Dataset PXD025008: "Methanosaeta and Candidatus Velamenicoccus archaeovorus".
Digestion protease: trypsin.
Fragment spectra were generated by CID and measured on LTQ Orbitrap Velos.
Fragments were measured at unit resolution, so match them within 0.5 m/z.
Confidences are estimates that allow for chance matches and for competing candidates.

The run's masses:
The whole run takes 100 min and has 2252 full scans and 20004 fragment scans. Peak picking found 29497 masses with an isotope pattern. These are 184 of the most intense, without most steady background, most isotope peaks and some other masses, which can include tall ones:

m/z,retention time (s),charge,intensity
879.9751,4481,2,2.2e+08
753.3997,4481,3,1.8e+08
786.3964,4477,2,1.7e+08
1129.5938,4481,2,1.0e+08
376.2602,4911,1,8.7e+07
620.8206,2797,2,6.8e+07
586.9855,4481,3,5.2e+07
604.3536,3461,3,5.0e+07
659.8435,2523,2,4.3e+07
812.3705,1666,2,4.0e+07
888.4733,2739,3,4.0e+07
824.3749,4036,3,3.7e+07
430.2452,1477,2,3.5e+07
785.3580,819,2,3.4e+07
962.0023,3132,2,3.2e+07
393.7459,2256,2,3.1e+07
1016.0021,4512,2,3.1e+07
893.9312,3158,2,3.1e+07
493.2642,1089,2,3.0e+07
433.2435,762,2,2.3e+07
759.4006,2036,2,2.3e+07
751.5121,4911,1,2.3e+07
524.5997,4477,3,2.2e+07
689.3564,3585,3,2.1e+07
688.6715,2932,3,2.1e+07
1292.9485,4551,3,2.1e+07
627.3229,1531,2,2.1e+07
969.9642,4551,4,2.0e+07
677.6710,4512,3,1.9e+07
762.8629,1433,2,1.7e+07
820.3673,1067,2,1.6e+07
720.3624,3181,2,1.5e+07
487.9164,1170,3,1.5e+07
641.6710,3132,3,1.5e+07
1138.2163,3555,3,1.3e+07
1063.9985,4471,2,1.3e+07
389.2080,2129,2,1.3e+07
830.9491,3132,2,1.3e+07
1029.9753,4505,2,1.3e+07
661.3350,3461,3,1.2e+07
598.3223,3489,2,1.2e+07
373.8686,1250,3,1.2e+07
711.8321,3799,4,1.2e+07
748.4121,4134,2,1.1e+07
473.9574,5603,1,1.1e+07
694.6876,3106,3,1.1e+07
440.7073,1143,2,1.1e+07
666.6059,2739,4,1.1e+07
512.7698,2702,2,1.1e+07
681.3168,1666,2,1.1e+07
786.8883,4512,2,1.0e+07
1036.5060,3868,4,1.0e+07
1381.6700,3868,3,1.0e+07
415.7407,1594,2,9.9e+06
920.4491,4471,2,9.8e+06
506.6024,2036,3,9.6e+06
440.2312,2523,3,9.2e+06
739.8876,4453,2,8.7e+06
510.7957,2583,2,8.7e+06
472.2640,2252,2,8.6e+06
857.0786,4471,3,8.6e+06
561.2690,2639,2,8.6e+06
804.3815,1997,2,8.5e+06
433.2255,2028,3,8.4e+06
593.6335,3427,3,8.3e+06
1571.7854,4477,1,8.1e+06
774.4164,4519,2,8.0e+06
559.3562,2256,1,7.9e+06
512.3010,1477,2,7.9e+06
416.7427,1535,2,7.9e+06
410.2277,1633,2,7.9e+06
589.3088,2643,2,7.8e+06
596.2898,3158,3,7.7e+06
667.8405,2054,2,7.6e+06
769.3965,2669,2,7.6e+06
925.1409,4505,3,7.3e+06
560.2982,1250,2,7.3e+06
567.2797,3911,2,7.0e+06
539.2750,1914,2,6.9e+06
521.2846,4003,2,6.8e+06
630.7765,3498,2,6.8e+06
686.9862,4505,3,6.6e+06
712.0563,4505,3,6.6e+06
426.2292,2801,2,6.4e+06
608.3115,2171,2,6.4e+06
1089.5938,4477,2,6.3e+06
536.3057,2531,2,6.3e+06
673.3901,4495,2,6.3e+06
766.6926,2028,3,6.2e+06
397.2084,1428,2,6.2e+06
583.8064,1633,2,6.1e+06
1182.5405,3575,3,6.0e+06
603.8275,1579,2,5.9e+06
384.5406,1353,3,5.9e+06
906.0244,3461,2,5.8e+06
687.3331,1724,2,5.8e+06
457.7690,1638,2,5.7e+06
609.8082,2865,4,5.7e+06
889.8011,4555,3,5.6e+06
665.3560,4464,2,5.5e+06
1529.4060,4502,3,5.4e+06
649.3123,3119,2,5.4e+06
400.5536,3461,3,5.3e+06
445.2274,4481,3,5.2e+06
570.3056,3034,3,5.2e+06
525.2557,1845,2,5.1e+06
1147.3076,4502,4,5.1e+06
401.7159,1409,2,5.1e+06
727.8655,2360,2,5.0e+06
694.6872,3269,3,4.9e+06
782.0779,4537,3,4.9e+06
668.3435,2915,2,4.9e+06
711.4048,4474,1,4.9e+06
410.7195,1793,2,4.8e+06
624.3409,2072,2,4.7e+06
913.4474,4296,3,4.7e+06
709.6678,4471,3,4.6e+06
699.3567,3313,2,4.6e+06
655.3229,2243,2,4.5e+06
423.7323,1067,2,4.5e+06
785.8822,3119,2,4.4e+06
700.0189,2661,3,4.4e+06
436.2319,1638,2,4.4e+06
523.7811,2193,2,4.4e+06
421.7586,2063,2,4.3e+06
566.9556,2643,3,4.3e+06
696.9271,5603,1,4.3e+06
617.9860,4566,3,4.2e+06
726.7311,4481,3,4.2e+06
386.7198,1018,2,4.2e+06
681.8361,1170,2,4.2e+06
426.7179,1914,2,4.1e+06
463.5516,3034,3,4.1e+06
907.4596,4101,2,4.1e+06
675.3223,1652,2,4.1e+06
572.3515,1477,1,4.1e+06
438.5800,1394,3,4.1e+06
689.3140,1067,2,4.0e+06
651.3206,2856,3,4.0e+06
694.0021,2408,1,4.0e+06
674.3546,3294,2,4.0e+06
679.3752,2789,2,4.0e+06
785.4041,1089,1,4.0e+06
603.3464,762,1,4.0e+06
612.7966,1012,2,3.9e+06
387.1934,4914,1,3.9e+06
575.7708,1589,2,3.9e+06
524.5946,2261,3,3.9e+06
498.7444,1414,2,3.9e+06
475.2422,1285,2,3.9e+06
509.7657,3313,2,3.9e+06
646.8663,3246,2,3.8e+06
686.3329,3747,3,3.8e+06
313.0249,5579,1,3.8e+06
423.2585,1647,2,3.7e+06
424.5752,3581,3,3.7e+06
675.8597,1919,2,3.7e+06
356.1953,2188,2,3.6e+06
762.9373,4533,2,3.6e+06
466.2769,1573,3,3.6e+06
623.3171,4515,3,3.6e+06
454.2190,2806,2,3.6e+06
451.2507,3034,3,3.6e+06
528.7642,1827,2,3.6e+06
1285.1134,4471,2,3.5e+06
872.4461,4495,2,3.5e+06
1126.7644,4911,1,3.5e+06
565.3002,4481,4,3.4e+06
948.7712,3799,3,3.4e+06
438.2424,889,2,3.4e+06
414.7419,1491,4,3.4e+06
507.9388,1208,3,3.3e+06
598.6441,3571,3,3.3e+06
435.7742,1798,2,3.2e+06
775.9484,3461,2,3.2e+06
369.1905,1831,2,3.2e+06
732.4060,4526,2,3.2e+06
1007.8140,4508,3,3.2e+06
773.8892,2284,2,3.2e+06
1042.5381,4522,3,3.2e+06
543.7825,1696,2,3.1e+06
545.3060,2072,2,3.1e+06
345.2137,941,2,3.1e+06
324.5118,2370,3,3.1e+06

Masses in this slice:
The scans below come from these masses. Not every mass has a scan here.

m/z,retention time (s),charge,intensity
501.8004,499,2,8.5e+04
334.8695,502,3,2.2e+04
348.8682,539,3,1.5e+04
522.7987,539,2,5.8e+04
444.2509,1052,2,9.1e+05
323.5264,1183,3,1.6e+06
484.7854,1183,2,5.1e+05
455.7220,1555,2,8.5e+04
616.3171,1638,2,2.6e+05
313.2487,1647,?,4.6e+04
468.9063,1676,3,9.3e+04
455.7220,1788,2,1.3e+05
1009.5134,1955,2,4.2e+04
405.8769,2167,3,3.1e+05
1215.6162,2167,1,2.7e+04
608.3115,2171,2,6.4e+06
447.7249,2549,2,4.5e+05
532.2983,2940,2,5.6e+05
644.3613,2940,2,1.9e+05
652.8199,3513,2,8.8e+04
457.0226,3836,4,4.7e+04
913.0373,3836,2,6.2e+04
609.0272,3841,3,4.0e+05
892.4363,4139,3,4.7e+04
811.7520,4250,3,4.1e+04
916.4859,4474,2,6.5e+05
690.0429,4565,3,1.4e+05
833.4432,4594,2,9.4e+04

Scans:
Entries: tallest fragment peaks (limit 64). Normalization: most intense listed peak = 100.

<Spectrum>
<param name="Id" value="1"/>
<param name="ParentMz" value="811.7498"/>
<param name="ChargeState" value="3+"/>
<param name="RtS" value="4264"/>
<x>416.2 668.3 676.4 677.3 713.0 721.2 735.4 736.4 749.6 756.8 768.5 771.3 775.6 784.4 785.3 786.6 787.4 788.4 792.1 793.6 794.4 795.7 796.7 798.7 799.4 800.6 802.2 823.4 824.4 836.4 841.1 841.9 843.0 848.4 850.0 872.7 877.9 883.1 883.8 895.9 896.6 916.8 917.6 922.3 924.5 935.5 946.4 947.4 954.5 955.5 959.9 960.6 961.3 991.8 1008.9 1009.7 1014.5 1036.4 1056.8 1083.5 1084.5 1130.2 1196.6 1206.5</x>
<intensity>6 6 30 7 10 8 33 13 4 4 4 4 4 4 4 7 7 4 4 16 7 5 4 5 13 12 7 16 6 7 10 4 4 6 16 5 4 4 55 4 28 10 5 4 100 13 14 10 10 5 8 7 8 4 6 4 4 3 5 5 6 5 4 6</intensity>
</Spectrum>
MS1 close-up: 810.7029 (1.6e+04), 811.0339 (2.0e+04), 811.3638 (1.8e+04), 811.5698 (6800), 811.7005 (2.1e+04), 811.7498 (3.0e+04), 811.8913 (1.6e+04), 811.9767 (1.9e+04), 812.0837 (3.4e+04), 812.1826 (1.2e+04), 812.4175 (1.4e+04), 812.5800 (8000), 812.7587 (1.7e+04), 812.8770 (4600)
Proposed peptide: AKEEAIEVEGVITESLPNAMFR
Certainty: strong, 90%
Next best: nothing close
Annotation: 735.4 -> y6, 848.4 -> y7, 935.5 -> y8, 896.6 -> y16^2, 771.3 -> b7, 793.6 -> b15^2, 850.0 -> b16^2, 1130.2 -> b21^2, 676.4 -> b13-18^2, 841.1 -> b16-18^2, 946.4 -> b18-18^2, 823.4 -> y15-17^2 or y15-18^2, 736.4 -> y6 13C

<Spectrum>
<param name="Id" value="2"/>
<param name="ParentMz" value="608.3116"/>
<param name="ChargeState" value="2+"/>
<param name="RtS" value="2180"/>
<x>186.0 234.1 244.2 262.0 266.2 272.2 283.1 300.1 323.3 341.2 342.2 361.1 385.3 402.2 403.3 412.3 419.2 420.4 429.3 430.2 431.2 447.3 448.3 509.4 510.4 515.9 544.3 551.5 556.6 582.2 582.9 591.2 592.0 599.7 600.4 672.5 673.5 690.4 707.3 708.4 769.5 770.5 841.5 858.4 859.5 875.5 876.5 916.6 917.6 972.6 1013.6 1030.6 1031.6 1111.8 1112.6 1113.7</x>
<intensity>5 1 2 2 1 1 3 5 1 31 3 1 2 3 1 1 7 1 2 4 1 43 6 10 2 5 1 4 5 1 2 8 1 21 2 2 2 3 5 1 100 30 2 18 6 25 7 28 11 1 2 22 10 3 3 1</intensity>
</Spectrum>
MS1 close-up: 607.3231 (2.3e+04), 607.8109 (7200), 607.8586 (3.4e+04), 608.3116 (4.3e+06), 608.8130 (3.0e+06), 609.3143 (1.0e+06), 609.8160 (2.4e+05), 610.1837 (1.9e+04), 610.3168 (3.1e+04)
Proposed peptide: NANFPYPAPPK
Certainty: very strong, 99%
Next best: nothing close
Annotation: 244.2 -> y2, 341.2 -> y3, 412.3 -> y4, 509.4 -> y5, 769.5 -> y7, 916.6 -> y8, 1030.6 -> y9, 515.9 -> y9^2, 551.5 -> y10^2, 186.0 -> b2, 300.1 -> b3, 447.3 -> b4, 544.3 -> b5, 707.3 -> b6, 875.5 -> b8, 283.1 -> b3-17, 430.2 -> b4-17, 690.4 -> b6-17, 858.4 -> b8-17, 419.2 -> a4, 599.7 -> precursor-18^2, 431.2 -> b4-17 13C, 448.3 -> b4 13C, 510.4 -> y5 13C, 708.4 -> b6 13C, 770.5 -> y7 13C, 859.5 -> b8-17 13C, 876.5 -> b8 13C, 917.6 -> y8 13C, 1031.6 -> y9 13C

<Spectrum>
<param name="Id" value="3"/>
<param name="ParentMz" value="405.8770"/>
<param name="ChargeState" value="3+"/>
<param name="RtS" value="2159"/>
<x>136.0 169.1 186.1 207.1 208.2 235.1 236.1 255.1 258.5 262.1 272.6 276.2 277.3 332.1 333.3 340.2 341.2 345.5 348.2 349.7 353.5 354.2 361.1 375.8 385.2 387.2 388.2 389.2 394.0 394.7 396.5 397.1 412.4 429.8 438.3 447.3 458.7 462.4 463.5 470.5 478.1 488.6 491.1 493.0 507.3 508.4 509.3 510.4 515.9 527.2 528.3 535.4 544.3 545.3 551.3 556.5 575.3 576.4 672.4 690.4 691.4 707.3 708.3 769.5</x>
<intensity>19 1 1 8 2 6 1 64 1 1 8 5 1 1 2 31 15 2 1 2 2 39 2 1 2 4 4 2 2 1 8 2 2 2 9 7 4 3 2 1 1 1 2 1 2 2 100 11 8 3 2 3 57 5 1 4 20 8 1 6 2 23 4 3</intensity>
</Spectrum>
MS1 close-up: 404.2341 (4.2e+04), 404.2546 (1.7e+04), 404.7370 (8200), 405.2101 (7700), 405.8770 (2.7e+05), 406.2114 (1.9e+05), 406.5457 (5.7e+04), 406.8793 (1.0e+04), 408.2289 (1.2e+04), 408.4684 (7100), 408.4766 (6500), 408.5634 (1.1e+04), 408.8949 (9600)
Same neutral mass as scan 2, at another charge and at about the same time. Recurring here: that scan's b4, b5, b6, y3, y4, y5, y7 and y9^2.
Proposed peptide: NANFPYPAPPK
Certainty: very strong, 99%
Next best: nothing close
Annotation: 341.2 -> y3, 412.4 -> y4, 207.1 -> y4^2, 509.3 -> y5, 255.1 -> y5^2, 769.5 -> y7, 385.2 -> y7^2, 458.7 -> y8^2, 515.9 -> y9^2, 447.3 -> b4, 544.3 -> b5, 707.3 -> b6, 354.2 -> b6^2, 438.3 -> b8^2, 535.4 -> b10^2, 136.0 -> imm. Y, 510.4 -> y5 13C, 545.3 -> b5 13C, 708.3 -> b6 13C

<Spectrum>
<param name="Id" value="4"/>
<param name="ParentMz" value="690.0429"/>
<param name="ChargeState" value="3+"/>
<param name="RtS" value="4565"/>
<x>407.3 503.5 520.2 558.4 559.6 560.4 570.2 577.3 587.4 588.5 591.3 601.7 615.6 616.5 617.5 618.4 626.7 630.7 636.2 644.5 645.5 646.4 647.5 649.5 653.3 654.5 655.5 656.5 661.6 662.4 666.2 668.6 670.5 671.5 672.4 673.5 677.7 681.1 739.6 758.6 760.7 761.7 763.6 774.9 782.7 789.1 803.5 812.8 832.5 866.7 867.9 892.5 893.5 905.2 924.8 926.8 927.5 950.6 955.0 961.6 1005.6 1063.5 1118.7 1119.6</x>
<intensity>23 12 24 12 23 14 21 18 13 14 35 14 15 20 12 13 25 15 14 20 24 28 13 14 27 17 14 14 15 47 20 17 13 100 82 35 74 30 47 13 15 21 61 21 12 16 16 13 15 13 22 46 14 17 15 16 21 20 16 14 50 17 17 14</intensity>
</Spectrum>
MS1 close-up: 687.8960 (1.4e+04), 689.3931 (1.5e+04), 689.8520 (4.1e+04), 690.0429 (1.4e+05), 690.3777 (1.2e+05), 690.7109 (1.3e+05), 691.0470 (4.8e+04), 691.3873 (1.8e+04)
Proposed peptide: GYLWAVPYIIEGDAIFLK
Certainty: very strong, 99%
Next best: nothing close
Annotation: 407.3 -> y3, 763.6 -> y7, 892.5 -> y8, 1005.6 -> y9, 1118.7 -> y10, 867.9 -> y15^2, 924.8 -> y16^2, 950.6 -> b8, 1063.5 -> b9, 653.3 -> b11^2, 905.2 -> b16^2, 961.6 -> b17^2, 503.5 -> y9^2 or y4-17, 520.2 -> b4 or y4, 591.3 -> y5 or b5, 739.6 -> y13^2 or b13^2, 774.9 -> y14^2 or b14^2, 893.5 -> y8 13C, 1119.6 -> y10 13C

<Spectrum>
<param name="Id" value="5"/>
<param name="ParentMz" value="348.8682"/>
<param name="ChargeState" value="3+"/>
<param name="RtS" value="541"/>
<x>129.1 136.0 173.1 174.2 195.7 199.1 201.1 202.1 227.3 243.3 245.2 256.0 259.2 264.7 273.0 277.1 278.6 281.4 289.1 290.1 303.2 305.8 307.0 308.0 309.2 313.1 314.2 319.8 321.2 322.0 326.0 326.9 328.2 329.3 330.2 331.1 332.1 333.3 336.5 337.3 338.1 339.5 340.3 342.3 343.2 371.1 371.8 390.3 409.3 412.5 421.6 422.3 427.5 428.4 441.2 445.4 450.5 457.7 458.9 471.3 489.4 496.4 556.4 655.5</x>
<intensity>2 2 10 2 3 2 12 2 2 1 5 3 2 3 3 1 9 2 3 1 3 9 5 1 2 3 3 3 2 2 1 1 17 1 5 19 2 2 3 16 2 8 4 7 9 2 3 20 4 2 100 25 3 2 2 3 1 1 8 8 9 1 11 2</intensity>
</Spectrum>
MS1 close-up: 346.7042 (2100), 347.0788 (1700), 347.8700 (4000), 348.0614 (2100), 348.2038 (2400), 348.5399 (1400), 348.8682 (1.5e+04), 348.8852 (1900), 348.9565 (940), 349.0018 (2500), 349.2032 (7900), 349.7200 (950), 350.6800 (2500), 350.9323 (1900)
Proposed peptide: RLTGQVSQR
Certainty: very strong, 99%
Next best: nothing close
Annotation: 303.2 -> y2, 390.3 -> y3, 489.4 -> y4, 245.2 -> y4^2, 556.4 -> b5, 278.6 -> b5^2, 655.5 -> b6, 328.2 -> b6^2, 371.8 -> b7^2, 129.1 -> a1

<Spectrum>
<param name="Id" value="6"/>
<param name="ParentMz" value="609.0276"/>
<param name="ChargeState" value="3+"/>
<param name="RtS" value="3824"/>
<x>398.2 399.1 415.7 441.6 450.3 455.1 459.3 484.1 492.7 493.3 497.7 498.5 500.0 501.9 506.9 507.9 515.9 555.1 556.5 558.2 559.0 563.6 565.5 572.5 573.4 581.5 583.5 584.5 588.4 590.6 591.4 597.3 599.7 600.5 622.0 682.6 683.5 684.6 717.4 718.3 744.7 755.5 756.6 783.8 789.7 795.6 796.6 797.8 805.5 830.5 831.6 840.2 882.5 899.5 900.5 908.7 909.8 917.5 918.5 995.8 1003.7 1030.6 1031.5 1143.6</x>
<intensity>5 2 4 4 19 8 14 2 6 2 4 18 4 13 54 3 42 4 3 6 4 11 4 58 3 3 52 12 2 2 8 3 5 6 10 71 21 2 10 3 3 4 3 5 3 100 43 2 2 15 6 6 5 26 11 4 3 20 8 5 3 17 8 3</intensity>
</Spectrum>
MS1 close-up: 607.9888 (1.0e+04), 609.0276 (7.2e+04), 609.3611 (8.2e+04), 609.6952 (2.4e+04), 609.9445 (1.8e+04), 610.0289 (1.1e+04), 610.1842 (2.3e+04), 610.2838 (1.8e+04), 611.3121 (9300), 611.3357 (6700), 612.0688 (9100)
Proposed peptide: SEKNEEISIIVPIIIK
Certainty: very strong, 99%
Next best: nothing close
Annotation: 583.5 -> y5, 682.6 -> y6, 795.6 -> y7, 908.7 -> y8, 455.1 -> y8^2, 995.8 -> y9, 498.5 -> y9^2, 555.1 -> y10^2, 588.4 -> b5, 717.4 -> b6, 830.5 -> b7, 917.5 -> b8, 1030.6 -> b9, 515.9 -> b9^2, 1143.6 -> b10, 572.5 -> b10^2, 622.0 -> b11^2, 840.2 -> b15^2, 899.5 -> b8-18, 450.3 -> b8-18^2, 506.9 -> b9-18^2, 563.6 -> b10-18^2, 459.3 -> b4 or b8^2, 584.5 -> y5 13C, 683.5 -> y6 13C, 718.3 -> b6 13C, 796.6 -> y7 13C, 831.6 -> b7 13C, 900.5 -> b8-18 13C, 918.5 -> b8 13C, 1031.5 -> b9 13C

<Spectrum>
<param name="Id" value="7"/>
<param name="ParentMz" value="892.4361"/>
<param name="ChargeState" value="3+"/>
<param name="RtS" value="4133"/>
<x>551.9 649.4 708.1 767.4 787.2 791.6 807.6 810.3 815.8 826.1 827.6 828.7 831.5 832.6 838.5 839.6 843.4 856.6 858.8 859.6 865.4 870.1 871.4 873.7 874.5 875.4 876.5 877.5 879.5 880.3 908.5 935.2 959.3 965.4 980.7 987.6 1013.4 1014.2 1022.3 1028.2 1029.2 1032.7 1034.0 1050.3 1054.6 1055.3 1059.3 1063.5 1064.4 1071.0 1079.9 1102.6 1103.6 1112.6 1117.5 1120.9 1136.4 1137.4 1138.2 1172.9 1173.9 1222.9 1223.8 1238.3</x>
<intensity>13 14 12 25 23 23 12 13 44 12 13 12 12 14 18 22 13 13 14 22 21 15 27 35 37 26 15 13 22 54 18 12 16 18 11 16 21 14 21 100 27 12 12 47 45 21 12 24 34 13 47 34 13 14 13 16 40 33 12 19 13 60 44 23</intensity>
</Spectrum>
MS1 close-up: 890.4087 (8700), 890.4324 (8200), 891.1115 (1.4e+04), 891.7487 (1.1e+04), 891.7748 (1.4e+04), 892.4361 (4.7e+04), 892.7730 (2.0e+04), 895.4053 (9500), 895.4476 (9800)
Proposed peptide: VITDEPSGTVILMDTPENIDVMER picked at isotope +1
Certainty: weak, 55%
Next best: nothing close
Annotation: 649.4 -> y5, 1102.6 -> y9, 838.5 -> y14^2, 1059.3 -> y19^2, 1112.6 -> b11, 787.2 -> b15^2, 1071.0 -> b20^2, 1120.9 -> b21^2, 1103.6 -> y9 13C

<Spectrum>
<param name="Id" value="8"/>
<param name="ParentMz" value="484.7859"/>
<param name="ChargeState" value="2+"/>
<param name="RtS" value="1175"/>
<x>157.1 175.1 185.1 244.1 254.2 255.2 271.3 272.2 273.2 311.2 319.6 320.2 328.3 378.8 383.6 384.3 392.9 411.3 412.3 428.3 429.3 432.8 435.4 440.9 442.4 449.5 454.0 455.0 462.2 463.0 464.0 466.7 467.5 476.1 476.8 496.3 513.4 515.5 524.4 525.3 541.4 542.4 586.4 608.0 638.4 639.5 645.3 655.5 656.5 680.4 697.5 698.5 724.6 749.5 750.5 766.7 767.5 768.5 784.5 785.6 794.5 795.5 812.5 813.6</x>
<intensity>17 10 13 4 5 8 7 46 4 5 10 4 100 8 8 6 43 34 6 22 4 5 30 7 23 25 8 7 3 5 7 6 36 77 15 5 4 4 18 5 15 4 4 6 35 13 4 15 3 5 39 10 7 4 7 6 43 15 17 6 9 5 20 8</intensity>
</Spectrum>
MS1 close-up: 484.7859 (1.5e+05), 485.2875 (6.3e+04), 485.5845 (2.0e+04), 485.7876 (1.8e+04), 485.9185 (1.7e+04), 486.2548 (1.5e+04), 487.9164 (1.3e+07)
Proposed peptide: ALENIRPR
Certainty: very strong, 99%
Next best: nothing close
Annotation: 175.1 -> y1, 272.2 -> y2, 655.5 -> y5, 328.3 -> y5^2, 784.5 -> y6, 392.9 -> y6^2, 449.5 -> y7^2, 185.1 -> b2, 697.5 -> b6, 794.5 -> b7, 254.2 -> y2-18, 255.2 -> y2-17, 638.4 -> y5-17, 767.5 -> y6-17, 680.4 -> b6-17, 157.1 -> y1-18 or a2, 411.3 -> y3-17 or b4-17, 428.3 -> y3 or b4, 524.4 -> b5-17 or y4-17, 541.4 -> y4 or b5, 476.1 -> precursor-18^2, 639.5 -> y5-17 13C, 656.5 -> y5 13C, 698.5 -> b6 13C, 768.5 -> y6-17 13C, 785.6 -> y6 13C, 795.5 -> b7 13C

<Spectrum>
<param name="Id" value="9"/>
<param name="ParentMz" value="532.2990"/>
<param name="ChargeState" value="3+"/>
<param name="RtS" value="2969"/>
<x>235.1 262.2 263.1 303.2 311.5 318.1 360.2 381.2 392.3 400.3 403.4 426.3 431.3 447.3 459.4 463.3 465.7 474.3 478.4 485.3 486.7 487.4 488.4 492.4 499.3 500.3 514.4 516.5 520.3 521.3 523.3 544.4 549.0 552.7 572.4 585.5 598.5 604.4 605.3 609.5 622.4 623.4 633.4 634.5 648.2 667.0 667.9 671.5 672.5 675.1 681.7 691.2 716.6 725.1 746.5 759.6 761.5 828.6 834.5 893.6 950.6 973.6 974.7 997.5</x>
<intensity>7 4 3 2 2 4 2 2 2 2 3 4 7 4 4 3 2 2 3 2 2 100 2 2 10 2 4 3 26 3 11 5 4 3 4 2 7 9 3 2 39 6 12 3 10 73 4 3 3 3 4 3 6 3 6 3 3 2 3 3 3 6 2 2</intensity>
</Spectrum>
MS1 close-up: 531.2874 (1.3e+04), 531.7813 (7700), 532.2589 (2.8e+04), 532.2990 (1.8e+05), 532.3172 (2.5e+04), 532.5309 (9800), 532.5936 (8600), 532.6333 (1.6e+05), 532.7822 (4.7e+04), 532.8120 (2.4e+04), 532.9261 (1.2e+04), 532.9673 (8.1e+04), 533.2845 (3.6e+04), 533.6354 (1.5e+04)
Proposed peptide: PAVSAPVPDYVVPGVK
Certainty: very strong, 99%
Next best: nothing close
Annotation: 303.2 -> y3, 400.3 -> y4, 499.3 -> y5, 598.5 -> y6, 761.5 -> y7, 973.6 -> y9, 487.4 -> y9^2, 426.3 -> b5, 523.3 -> b6, 622.4 -> b7, 834.5 -> b9, 997.5 -> b10, 725.1 -> b15^2, 604.4 -> b7-18, 500.3 -> y5 13C, 605.3 -> b7-18 13C, 623.4 -> b7 13C, 974.7 -> y9 13C

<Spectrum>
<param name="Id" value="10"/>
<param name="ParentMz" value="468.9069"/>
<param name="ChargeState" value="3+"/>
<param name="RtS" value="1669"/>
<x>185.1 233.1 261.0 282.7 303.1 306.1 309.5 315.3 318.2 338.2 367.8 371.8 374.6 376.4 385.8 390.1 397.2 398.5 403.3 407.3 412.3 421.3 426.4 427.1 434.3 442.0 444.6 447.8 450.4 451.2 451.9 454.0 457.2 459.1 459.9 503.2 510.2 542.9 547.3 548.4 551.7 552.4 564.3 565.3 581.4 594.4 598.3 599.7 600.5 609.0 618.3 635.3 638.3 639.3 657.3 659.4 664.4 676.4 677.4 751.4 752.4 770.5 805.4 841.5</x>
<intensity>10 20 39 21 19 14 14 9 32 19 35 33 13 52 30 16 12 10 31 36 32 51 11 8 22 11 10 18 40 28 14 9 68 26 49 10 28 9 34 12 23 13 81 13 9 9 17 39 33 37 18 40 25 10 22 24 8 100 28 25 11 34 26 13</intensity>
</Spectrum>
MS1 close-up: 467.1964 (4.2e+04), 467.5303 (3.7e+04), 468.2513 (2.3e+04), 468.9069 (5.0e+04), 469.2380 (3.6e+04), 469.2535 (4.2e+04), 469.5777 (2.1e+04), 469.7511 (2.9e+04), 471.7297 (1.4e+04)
Proposed peptide: STAHLFLANM[+15.9949]QR
Certainty: very strong, 99%
Next best: nothing close
Annotation: 303.1 -> y2, 450.4 -> y3, 564.3 -> y4, 282.7 -> y4^2, 635.3 -> y5, 318.2 -> y5^2, 609.0 -> y10^2, 659.4 -> y11^2, 397.2 -> b4, 510.2 -> b5, 657.3 -> b6, 770.5 -> b7, 385.8 -> b7^2, 841.5 -> b8, 421.3 -> b8^2, 551.7 -> b10^2, 618.3 -> y5-17, 542.9 -> b10-18^2, 565.3 -> y4 13C

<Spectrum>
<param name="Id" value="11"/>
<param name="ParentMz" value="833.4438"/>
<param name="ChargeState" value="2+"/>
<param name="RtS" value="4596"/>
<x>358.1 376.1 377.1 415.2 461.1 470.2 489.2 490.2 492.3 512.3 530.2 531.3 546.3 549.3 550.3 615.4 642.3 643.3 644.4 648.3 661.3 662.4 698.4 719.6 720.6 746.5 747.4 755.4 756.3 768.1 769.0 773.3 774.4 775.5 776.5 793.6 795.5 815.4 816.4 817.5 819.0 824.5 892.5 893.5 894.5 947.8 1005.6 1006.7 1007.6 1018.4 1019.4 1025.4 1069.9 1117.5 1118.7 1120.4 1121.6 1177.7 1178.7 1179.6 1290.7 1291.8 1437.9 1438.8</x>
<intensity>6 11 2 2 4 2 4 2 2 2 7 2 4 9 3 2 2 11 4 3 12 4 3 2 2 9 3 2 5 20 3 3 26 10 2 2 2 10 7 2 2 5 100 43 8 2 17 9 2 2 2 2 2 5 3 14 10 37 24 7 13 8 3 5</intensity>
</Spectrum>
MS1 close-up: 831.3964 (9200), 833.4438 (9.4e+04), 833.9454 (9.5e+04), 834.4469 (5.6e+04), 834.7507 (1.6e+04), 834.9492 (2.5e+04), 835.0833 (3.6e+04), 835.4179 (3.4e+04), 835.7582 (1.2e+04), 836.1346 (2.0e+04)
Proposed peptide: MPFLGDIPFVGGLFR
Certainty: very strong, 99%
Next best: nothing close
Annotation: 492.3 -> y4, 549.3 -> y5, 648.3 -> y6, 795.5 -> y7, 892.5 -> y8, 1005.6 -> y9, 1120.4 -> y10, 1177.7 -> y11, 1290.7 -> y12, 1437.9 -> y13, 768.1 -> y14^2, 376.1 -> b3, 489.2 -> b4, 546.3 -> b5, 661.3 -> b6, 774.4 -> b7, 1018.4 -> b9, 1117.5 -> b10, 358.1 -> b3-18, 643.3 -> b6-18, 756.3 -> b7-18, 461.1 -> a4, 824.5 -> precursor-18^2, 377.1 -> b3 13C, 490.2 -> b4 13C, 550.3 -> y5 13C, 644.4 -> b6-18 13C, 662.4 -> b6 13C, 775.5 -> b7 13C, 893.5 -> y8 13C, 1006.7 -> y9 13C, 1019.4 -> b9 13C, 1118.7 -> b10 13C, 1121.6 -> y10 13C, 1178.7 -> y11 13C, 1291.8 -> y12 13C

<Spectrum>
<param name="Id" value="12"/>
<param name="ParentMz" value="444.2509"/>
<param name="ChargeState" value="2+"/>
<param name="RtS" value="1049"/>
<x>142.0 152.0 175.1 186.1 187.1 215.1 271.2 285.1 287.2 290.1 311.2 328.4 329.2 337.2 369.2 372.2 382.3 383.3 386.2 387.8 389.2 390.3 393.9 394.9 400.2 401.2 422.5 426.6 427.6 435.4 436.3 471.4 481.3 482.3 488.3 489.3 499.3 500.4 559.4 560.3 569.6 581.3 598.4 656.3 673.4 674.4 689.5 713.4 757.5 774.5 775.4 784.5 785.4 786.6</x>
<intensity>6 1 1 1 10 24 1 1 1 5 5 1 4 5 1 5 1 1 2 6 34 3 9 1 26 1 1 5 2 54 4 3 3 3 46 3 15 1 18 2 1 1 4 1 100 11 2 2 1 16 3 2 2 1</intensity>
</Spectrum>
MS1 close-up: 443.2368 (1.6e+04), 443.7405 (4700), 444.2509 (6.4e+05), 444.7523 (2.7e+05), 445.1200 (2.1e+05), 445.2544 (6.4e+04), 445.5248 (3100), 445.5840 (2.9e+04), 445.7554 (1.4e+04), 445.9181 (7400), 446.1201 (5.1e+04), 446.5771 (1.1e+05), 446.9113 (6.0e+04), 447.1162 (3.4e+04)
Proposed peptide: ITNAVVDR
Certainty: very strong, 99%
Next best: nothing close
Annotation: 290.1 -> y2, 389.2 -> y3, 488.3 -> y4, 559.4 -> y5, 673.4 -> y6, 337.2 -> y6^2, 774.5 -> y7, 387.8 -> y7^2, 215.1 -> b2, 329.2 -> b3, 400.2 -> b4, 499.3 -> b5, 598.4 -> b6, 713.4 -> b7, 311.2 -> b3-18, 481.3 -> b5-18, 482.3 -> b5-17, 187.1 -> a2, 435.4 -> precursor-18^2, 390.3 -> y3 13C, 401.2 -> b4 13C, 489.3 -> y4 13C, 500.4 -> b5 13C, 560.3 -> y5 13C, 674.4 -> y6 13C, 775.4 -> y7 13C

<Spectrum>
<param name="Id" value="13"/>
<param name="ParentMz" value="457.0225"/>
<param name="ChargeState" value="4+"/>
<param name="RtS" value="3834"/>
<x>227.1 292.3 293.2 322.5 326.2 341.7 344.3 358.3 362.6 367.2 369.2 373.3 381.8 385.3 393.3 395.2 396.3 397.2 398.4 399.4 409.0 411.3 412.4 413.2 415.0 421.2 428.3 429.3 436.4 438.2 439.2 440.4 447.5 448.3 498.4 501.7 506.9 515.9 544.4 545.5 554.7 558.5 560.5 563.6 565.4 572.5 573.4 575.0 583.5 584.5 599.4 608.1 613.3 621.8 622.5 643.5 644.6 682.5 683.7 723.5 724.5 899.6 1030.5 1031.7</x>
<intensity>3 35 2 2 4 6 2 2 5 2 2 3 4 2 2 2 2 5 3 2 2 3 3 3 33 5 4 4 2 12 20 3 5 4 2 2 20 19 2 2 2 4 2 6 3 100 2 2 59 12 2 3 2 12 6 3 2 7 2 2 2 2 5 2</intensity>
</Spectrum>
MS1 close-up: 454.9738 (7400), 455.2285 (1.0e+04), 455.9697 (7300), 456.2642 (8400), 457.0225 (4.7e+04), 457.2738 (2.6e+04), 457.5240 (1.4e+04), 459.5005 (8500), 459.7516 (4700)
The same neutral mass as scan 6, in a different charge state and at about the same time. Shared peaks include that scan's b9, b9^2, b10^2, b11^2, y5, y6 and y9^2.
Proposed peptide: SEKNEEISIIVPIIIK
Certainty: strong, 90%
Next best: nothing close
Annotation: 373.3 -> y3, 583.5 -> y5, 292.3 -> y5^2, 682.5 -> y6, 498.4 -> y9^2, 1030.5 -> b9, 515.9 -> b9^2, 572.5 -> b10^2, 621.8 -> b11^2, 506.9 -> b9-18^2, 584.5 -> y5 13C, 683.7 -> y6 13C, 1031.7 -> b9 13C

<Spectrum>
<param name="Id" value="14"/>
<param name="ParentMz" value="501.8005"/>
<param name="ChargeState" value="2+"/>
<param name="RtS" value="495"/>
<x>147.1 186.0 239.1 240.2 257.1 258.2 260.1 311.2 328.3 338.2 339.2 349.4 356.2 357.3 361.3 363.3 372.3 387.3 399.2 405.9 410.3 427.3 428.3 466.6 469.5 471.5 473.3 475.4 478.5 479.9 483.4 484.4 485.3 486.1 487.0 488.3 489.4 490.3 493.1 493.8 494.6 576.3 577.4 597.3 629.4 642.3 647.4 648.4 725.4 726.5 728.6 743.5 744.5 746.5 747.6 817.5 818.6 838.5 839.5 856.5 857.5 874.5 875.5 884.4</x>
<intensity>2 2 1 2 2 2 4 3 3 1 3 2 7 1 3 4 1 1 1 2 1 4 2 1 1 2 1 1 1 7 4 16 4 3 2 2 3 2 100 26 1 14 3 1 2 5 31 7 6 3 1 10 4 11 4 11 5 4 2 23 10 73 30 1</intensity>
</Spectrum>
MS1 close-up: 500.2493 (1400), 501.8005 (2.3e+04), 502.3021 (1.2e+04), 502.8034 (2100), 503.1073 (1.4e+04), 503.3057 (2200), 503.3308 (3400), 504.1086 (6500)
Proposed peptide: KGAVASQTLK
Certainty: very strong, 99%
Next best: nothing close
Annotation: 260.1 -> y2, 361.3 -> y3, 489.4 -> y4, 576.3 -> y5, 647.4 -> y6, 746.5 -> y7, 817.5 -> y8, 874.5 -> y9, 356.2 -> b4, 427.3 -> b5, 642.3 -> b7, 743.5 -> b8, 856.5 -> b9, 240.2 -> b3-17, 339.2 -> b4-17, 725.4 -> b8-18, 838.5 -> b9-18, 328.3 -> a4, 493.1 -> precursor-18^2, 493.8 -> precursor-17^2, 357.3 -> b4 13C, 577.4 -> y5 13C, 648.4 -> y6 13C, 744.5 -> b8 13C, 747.6 -> y7 13C, 818.6 -> y8 13C, 875.5 -> y9 13C

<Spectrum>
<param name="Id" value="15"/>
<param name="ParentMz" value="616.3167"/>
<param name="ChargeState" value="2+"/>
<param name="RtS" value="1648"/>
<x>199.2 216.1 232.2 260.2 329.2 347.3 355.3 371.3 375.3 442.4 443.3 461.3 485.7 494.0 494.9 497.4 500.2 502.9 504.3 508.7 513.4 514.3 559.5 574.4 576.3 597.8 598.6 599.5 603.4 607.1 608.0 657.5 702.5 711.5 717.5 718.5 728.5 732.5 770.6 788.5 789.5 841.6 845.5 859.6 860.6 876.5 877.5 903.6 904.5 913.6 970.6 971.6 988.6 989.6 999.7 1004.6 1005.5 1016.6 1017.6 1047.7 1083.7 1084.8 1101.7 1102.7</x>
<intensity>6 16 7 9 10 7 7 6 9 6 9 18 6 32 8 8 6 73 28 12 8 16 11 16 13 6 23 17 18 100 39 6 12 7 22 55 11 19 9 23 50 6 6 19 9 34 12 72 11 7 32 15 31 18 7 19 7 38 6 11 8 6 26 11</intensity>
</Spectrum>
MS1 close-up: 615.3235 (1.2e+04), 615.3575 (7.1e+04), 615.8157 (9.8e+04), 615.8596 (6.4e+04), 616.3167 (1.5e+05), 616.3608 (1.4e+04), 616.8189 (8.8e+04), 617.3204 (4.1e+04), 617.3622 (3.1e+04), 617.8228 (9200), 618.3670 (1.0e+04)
Proposed peptide: LIQC[+71.0371]QLNDGR picked at isotope +1
Certainty: very strong, 99%
Next best: nothing close
Annotation: 232.2 -> y2, 347.3 -> y3, 461.3 -> y4, 574.4 -> y5, 702.5 -> y6, 876.5 -> y7, 1004.6 -> y8, 502.9 -> y8^2, 559.5 -> y9^2, 355.3 -> b3, 657.5 -> b5, 770.6 -> b6, 999.7 -> b8, 329.2 -> y3-18, 443.3 -> y4-18, 199.2 -> a2, 607.1 -> precursor-18^2, 877.5 -> y7 13C, 1005.5 -> y8 13C

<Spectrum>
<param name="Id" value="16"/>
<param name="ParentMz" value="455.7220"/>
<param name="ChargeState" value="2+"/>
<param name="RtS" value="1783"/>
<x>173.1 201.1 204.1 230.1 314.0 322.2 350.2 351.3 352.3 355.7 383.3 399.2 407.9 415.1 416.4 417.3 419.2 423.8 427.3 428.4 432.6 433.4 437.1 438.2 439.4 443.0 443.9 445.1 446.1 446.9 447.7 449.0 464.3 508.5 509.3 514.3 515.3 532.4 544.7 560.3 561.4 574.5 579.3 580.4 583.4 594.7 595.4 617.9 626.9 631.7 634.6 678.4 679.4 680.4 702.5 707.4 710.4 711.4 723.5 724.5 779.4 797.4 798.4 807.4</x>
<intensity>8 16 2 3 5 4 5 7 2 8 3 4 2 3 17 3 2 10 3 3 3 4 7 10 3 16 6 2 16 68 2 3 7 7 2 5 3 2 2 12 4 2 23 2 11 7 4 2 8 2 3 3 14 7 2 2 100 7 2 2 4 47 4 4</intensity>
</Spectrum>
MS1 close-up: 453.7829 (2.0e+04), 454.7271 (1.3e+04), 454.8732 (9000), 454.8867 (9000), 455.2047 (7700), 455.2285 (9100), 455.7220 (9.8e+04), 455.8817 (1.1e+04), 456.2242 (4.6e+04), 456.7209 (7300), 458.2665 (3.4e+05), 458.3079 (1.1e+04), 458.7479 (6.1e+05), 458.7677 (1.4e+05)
Proposed peptide: ISMDIM[+15.9949]GK
Certainty: very strong, 99%
Next best: nothing close
Annotation: 204.1 -> y2, 351.3 -> y3, 464.3 -> y4, 579.3 -> y5, 710.4 -> y6, 797.4 -> y7, 201.1 -> b2, 560.3 -> b5, 707.4 -> b6, 779.4 -> y7-18, 173.1 -> a2, 679.4 -> a6, 446.9 -> precursor-18^2, 352.3 -> y3 13C, 580.4 -> y5 13C, 711.4 -> y6 13C, 798.4 -> y7 13C

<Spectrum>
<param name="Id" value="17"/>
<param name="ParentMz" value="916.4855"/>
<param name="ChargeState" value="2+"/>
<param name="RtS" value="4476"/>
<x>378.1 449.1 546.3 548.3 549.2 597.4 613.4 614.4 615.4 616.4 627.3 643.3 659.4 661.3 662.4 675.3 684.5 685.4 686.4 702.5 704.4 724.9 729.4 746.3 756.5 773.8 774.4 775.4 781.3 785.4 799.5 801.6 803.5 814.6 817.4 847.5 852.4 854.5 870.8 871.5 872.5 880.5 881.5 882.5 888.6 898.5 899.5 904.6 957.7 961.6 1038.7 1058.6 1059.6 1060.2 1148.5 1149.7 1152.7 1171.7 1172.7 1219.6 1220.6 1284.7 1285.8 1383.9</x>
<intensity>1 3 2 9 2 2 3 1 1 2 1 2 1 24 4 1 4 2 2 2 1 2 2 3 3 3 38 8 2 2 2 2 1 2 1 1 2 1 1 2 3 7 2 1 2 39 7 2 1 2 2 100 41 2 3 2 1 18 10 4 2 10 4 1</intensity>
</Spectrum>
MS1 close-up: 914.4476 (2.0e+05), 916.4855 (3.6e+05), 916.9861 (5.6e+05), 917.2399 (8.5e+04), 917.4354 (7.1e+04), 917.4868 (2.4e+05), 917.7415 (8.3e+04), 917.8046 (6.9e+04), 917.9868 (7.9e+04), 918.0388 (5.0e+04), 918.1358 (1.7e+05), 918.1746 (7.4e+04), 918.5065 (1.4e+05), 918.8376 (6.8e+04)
Proposed peptide: DFDAVIIPGGYAPDILR
Certainty: very strong, 99%
Next best: nothing close
Annotation: 613.4 -> y5, 684.5 -> y6, 904.6 -> y8, 1058.6 -> y10, 1171.7 -> y11, 1284.7 -> y12, 449.1 -> b4, 548.3 -> b5, 661.3 -> b6, 774.4 -> b7, 1148.5 -> b11, 1219.6 -> b12, 756.5 -> b7-18, 746.3 -> a7, 549.2 -> b5 13C, 614.4 -> y5 13C, 662.4 -> b6 13C, 685.4 -> y6 13C, 775.4 -> b7 13C, 1059.6 -> y10 13C, 1149.7 -> b11 13C, 1172.7 -> y11 13C, 1220.6 -> b12 13C, 1285.8 -> y12 13C

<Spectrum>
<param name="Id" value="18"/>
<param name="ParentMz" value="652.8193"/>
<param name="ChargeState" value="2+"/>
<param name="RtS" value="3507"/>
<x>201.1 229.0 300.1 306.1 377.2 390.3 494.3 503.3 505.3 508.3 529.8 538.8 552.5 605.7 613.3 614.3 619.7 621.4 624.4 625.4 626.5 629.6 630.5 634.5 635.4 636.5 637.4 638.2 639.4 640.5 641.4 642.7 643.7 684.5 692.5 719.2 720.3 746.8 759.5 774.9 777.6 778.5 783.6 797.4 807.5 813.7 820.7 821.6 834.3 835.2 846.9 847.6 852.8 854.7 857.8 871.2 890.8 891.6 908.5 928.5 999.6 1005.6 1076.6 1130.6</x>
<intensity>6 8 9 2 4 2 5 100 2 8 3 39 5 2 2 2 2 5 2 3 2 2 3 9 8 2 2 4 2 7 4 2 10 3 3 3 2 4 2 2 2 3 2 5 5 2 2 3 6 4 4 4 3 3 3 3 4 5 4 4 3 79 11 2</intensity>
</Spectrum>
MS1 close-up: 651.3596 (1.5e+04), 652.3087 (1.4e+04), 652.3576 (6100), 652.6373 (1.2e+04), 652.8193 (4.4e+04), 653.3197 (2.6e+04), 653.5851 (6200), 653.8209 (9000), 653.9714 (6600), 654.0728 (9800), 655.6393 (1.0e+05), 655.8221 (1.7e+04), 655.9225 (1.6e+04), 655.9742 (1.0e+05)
Proposed peptide: DLAPTDAIMAMR
Certainty: very strong, 99%
Next best: nothing close
Annotation: 306.1 -> y2, 377.2 -> y3, 508.3 -> y4, 621.4 -> y5, 692.5 -> y6, 807.5 -> y7, 908.5 -> y8, 1005.6 -> y9, 503.3 -> y9^2, 1076.6 -> y10, 538.8 -> y10^2, 300.1 -> b3, 613.3 -> b6, 684.5 -> b7, 797.4 -> b8, 928.5 -> b9, 999.6 -> b10, 1130.6 -> b11, 201.1 -> a2, 643.7 -> precursor-18^2

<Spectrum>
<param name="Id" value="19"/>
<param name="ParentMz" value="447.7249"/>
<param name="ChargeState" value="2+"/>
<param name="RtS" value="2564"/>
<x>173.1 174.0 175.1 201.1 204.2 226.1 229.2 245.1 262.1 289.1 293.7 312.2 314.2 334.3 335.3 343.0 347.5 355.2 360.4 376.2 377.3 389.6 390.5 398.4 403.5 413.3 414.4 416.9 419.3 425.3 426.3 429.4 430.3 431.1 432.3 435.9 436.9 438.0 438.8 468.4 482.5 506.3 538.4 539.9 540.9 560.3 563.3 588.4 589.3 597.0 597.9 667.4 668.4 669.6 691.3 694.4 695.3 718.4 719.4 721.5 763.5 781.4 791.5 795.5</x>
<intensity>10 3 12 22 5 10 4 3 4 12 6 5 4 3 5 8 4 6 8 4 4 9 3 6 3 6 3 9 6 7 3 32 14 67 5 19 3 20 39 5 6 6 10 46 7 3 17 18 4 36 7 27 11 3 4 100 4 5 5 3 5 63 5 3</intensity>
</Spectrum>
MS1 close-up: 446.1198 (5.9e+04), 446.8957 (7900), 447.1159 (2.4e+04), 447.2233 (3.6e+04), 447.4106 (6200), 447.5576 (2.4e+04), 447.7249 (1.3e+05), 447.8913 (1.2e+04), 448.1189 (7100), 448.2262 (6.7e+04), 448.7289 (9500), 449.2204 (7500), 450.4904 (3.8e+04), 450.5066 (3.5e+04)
Relative to scan 16, this peptide measures about 15.99 Da lighter. Recurring here: scan 16's b2, b5 and y2. Shifted by that mass: scan 16's b6 to 691.3, y3 to 335.3, y5 to 563.3, y6 to 694.4, y7 to 781.4.
Proposed peptide: ISMDIMGK
Certainty: strong, 95%
Next best: nothing close
Annotation: 204.2 -> y2, 335.3 -> y3, 563.3 -> y5, 694.4 -> y6, 781.4 -> y7, 201.1 -> b2, 560.3 -> b5, 691.3 -> b6, 314.2 -> b3-18, 173.1 -> a2, 438.8 -> precursor-18^2, 695.3 -> y6 13C

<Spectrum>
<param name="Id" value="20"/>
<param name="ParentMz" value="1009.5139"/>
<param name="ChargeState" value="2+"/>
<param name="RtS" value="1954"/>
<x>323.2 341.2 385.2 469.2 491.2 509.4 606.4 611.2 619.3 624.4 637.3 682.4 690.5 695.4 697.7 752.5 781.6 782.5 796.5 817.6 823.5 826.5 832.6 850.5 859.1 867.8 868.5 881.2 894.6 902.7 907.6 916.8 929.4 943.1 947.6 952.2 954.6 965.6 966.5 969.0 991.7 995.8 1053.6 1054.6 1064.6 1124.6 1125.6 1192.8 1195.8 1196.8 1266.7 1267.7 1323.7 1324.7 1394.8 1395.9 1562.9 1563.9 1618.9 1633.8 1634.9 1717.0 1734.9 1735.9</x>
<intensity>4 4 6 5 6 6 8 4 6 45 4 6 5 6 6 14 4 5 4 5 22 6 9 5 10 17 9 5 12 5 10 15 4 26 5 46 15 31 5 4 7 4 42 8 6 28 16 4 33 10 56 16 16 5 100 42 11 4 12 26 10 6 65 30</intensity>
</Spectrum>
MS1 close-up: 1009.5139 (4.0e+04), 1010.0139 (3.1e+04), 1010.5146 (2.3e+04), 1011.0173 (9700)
Proposed peptide: AAEKPAEEGAVAAAGAPAATPAP
Certainty: very strong, 99%
Next best: nothing close
Annotation: 385.2 -> y4, 624.4 -> y7, 695.4 -> y8, 752.5 -> y9, 823.5 -> y10, 894.6 -> y11, 965.6 -> y12, 1064.6 -> y13, 1192.8 -> y15, 1618.9 -> y19, 826.5 -> b8, 954.6 -> b10, 1053.6 -> b11, 1124.6 -> b12, 1195.8 -> b13, 1266.7 -> b14, 1323.7 -> b15, 1394.8 -> b16, 1562.9 -> b18, 1633.8 -> b19, 817.6 -> b19^2, 1734.9 -> b20, 916.8 -> b21^2, 952.2 -> b22^2, 509.4 -> y6-18, 606.4 -> y7-18, 947.6 -> y12-18, 1717.0 -> b20-18, 859.1 -> b20-18^2, 907.6 -> b21-18^2, 943.1 -> b22-18^2, 469.2 -> a5, 966.5 -> y12 13C, 1054.6 -> b11 13C, 1125.6 -> b12 13C, 1196.8 -> b13 13C, 1267.7 -> b14 13C, 1324.7 -> b15 13C, 1395.9 -> b16 13C, 1563.9 -> b18 13C, 1634.9 -> b19 13C, 1735.9 -> b20 13C

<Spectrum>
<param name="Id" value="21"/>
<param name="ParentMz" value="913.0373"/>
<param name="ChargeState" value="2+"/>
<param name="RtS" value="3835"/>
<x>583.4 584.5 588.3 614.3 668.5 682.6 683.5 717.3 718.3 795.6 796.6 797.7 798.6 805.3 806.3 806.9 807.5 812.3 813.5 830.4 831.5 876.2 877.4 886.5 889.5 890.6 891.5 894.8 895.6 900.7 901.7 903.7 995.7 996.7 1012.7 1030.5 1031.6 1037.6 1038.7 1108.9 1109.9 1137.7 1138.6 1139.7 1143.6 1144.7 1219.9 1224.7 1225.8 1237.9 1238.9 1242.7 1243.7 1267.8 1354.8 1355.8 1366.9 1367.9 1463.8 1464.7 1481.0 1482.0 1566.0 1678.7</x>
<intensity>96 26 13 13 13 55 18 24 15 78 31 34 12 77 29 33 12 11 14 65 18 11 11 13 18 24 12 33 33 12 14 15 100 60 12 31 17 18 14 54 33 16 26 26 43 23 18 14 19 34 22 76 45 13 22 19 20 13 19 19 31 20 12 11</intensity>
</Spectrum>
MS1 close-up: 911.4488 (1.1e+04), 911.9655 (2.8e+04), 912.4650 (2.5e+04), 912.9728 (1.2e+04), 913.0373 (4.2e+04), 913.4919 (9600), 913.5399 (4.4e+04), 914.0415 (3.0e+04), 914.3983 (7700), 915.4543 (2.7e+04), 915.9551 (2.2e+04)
The same neutral mass as scan 13, at another charge and at about the same time. The peaks in common include scan 13's b9, y5 and y6.
Proposed peptide: SEKNEEISIIVPIIIK
Certainty: very strong, 99%
Next best: nothing close
Annotation: 583.4 -> y5, 682.6 -> y6, 795.6 -> y7, 995.7 -> y9, 1108.9 -> y10, 1237.9 -> y11, 1366.9 -> y12, 1481.0 -> y13, 805.3 -> y14^2, 588.3 -> b5, 717.3 -> b6, 830.4 -> b7, 1030.5 -> b9, 1143.6 -> b10, 1242.7 -> b11, 1566.0 -> b14, 1219.9 -> y11-18, 812.3 -> b7-18, 813.5 -> b7-17, 1224.7 -> b11-18, 584.5 -> y5 13C, 683.5 -> y6 13C, 796.6 -> y7 13C, 831.5 -> b7 13C, 996.7 -> y9 13C, 1031.6 -> b9 13C, 1109.9 -> y10 13C, 1144.7 -> b10 13C, 1238.9 -> y11 13C, 1243.7 -> b11 13C, 1367.9 -> y12 13C, 1482.0 -> y13 13C

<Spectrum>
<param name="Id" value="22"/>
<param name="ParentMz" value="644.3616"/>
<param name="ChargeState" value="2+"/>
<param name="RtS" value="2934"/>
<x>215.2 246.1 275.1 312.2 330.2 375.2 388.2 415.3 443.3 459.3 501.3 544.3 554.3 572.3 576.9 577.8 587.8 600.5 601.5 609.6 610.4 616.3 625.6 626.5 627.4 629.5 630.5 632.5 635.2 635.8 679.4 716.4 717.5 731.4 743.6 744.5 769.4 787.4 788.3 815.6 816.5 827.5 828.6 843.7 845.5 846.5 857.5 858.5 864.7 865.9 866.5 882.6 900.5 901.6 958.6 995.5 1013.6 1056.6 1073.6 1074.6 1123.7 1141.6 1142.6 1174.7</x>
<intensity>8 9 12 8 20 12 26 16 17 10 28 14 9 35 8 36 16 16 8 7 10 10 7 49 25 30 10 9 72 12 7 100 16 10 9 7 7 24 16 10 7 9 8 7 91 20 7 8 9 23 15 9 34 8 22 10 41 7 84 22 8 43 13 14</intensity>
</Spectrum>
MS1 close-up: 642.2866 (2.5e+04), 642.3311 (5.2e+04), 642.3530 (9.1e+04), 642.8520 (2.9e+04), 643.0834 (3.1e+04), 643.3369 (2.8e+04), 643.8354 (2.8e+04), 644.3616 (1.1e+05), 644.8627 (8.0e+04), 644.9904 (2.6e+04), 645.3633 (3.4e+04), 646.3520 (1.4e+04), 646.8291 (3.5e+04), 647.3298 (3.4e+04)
Proposed peptide: ITDLESQLLQK
Certainty: very strong, 99%
Next best: nothing close
Annotation: 275.1 -> y2, 388.2 -> y3, 501.3 -> y4, 629.5 -> y5, 716.4 -> y6, 845.5 -> y7, 958.6 -> y8, 1073.6 -> y9, 1174.7 -> y10, 587.8 -> y10^2, 215.2 -> b2, 330.2 -> b3, 443.3 -> b4, 572.3 -> b5, 787.4 -> b7, 900.5 -> b8, 1013.6 -> b9, 1141.6 -> b10, 1056.6 -> y9-17, 312.2 -> b3-18, 554.3 -> b5-18, 769.4 -> b7-18, 995.5 -> b9-18, 1123.7 -> b10-18, 415.3 -> a4, 544.3 -> a5, 635.2 -> precursor-18^2, 630.5 -> y5 13C, 717.5 -> y6 13C, 846.5 -> y7 13C, 901.6 -> b8 13C, 1074.6 -> y9 13C, 1142.6 -> b10 13C

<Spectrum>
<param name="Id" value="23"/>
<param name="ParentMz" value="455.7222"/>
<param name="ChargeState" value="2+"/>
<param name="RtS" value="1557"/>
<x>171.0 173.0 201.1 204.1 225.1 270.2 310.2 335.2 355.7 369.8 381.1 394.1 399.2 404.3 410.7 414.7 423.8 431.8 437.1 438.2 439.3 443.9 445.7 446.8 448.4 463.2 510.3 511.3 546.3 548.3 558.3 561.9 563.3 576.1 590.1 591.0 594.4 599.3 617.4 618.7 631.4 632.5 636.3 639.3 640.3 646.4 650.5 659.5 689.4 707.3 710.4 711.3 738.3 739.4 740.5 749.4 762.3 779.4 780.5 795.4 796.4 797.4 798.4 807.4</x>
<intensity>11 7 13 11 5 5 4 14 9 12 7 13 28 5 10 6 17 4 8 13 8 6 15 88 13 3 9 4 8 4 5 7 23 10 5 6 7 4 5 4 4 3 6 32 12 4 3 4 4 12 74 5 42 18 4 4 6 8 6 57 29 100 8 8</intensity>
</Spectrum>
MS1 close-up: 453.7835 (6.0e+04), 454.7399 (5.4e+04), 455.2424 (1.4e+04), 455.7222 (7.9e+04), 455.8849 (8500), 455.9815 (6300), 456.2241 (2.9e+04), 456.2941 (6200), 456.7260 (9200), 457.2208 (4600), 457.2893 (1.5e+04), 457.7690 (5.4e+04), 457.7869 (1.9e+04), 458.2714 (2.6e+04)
Same precursor as scan 16, but 4 min earlier. A modification may sit on another residue here, which would move the fragments between the two sites. The peaks in common include scan 16's b2, b6, y2, y6 and y7.
Proposed peptide: ISM[+15.9949]DIMGK
Certainty: very strong, 99%
Next best: nothing close
Annotation: 204.1 -> y2, 335.2 -> y3, 563.3 -> y5, 710.4 -> y6, 355.7 -> y6^2, 797.4 -> y7, 399.2 -> y7^2, 201.1 -> b2, 463.2 -> b4, 576.1 -> b5, 707.3 -> b6, 546.3 -> y5-17, 558.3 -> b5-18, 689.4 -> b6-18, 173.0 -> a2, 548.3 -> a5, 446.8 -> precursor-18^2, 711.3 -> y6 13C, 798.4 -> y7 13C

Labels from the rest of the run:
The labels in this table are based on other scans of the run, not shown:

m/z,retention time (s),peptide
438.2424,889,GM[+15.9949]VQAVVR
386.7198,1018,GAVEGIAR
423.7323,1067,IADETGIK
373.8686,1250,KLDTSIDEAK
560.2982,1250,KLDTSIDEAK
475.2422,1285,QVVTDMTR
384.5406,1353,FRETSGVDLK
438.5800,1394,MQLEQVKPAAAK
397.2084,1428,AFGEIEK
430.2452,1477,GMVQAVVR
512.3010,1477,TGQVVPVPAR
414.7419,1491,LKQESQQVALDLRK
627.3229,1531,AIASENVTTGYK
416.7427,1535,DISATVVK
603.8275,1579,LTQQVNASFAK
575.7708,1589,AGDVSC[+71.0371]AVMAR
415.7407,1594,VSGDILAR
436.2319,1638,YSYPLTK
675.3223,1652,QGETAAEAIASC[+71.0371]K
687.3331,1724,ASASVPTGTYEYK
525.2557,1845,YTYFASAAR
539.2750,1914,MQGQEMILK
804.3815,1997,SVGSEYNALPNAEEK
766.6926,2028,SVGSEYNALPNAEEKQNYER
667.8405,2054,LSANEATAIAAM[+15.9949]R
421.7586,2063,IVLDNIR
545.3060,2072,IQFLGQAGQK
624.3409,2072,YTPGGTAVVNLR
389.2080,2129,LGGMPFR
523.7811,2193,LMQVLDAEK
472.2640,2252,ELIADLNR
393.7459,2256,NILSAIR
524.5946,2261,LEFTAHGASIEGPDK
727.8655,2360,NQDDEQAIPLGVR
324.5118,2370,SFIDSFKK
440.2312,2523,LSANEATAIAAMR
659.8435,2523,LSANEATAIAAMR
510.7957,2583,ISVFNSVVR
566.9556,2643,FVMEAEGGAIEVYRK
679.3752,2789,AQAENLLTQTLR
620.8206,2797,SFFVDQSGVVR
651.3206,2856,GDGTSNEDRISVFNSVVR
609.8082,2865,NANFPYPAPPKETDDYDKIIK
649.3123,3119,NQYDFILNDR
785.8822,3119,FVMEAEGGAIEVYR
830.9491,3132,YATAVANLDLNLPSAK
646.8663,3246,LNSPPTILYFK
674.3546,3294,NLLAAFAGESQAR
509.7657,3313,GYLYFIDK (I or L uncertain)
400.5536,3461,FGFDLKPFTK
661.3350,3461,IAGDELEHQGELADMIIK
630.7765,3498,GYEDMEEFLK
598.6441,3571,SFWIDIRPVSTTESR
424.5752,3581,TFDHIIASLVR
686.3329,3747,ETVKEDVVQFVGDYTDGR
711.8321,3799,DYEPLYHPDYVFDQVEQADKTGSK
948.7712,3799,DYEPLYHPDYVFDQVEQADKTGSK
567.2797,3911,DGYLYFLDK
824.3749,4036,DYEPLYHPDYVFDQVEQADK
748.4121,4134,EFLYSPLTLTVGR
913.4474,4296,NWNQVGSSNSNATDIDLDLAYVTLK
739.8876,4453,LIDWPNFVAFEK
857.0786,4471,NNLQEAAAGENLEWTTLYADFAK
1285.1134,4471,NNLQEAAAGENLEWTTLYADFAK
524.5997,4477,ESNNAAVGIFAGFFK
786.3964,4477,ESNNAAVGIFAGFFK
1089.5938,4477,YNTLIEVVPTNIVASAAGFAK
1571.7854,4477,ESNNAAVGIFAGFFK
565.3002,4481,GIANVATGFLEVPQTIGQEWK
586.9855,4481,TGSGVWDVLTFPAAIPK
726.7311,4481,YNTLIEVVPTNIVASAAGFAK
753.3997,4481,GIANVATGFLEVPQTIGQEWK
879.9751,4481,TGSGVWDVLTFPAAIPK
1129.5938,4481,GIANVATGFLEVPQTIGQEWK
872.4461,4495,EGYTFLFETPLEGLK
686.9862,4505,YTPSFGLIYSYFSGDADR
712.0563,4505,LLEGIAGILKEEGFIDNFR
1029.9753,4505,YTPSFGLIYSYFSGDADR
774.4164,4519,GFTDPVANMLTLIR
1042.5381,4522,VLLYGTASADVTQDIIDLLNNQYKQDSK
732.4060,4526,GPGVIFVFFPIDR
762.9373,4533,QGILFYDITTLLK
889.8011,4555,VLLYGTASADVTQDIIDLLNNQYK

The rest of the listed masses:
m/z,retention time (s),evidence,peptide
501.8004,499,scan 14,KGAVASQTLK
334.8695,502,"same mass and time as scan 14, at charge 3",KGAVASQTLK
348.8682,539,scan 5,RLTGQVSQR
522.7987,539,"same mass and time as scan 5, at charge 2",RLTGQVSQR
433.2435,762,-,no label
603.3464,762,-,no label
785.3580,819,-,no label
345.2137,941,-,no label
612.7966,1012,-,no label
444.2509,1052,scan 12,ITNAVVDR
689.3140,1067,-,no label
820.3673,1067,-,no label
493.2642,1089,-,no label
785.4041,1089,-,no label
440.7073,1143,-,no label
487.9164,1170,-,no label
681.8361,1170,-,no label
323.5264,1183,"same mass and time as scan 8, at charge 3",ALENIRPR
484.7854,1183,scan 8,ALENIRPR
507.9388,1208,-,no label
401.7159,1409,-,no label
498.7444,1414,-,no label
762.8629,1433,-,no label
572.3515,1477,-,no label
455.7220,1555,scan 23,ISM[+15.9949]DIMGK
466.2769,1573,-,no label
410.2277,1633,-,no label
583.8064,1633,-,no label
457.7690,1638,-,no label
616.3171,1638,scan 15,LIQC[+71.0371]QLNDGR picked at isotope +1
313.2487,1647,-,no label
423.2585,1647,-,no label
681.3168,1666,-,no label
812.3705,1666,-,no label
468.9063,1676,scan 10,STAHLFLANM[+15.9949]QR
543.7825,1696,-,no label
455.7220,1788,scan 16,ISMDIM[+15.9949]GK
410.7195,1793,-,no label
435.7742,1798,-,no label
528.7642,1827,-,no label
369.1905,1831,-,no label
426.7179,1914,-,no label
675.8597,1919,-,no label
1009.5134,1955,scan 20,AAEKPAEEGAVAAAGAPAATPAP
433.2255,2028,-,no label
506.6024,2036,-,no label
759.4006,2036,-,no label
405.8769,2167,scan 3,NANFPYPAPPK
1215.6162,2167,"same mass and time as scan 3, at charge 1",NANFPYPAPPK
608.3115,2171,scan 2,NANFPYPAPPK
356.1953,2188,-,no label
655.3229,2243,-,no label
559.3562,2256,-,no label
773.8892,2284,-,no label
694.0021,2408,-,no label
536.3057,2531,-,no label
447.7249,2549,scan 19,ISMDIMGK
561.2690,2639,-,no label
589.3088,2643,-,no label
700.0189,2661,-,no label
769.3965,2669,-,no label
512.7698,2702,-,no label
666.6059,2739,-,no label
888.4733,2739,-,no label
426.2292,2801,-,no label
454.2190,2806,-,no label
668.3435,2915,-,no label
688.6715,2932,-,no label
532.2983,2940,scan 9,PAVSAPVPDYVVPGVK
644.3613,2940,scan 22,ITDLESQLLQK
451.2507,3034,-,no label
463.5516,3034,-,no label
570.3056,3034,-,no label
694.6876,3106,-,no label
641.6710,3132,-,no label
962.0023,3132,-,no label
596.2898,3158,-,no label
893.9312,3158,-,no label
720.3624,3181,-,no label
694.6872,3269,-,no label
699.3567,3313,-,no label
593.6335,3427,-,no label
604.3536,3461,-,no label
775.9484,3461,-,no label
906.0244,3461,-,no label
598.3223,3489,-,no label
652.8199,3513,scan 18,DLAPTDAIMAMR
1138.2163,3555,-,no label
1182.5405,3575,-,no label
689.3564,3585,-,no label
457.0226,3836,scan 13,SEKNEEISIIVPIIIK
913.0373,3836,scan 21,SEKNEEISIIVPIIIK
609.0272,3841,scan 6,SEKNEEISIIVPIIIK
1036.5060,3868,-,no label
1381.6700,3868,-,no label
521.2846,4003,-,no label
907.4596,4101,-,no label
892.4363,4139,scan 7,VITDEPSGTVILMDTPENIDVMER picked at isotope +1 (uncertain)
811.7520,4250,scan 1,AKEEAIEVEGVITESLPNAMFR
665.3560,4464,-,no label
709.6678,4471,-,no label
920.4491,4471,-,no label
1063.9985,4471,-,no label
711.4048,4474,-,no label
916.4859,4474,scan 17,DFDAVIIPGGYAPDILR
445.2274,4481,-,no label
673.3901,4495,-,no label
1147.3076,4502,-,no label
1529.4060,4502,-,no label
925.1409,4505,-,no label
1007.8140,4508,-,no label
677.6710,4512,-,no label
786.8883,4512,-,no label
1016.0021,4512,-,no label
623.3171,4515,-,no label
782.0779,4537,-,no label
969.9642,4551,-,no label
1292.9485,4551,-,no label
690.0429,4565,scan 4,GYLWAVPYIIEGDAIFLK
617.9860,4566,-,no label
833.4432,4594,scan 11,MPFLGDIPFVGGLFR
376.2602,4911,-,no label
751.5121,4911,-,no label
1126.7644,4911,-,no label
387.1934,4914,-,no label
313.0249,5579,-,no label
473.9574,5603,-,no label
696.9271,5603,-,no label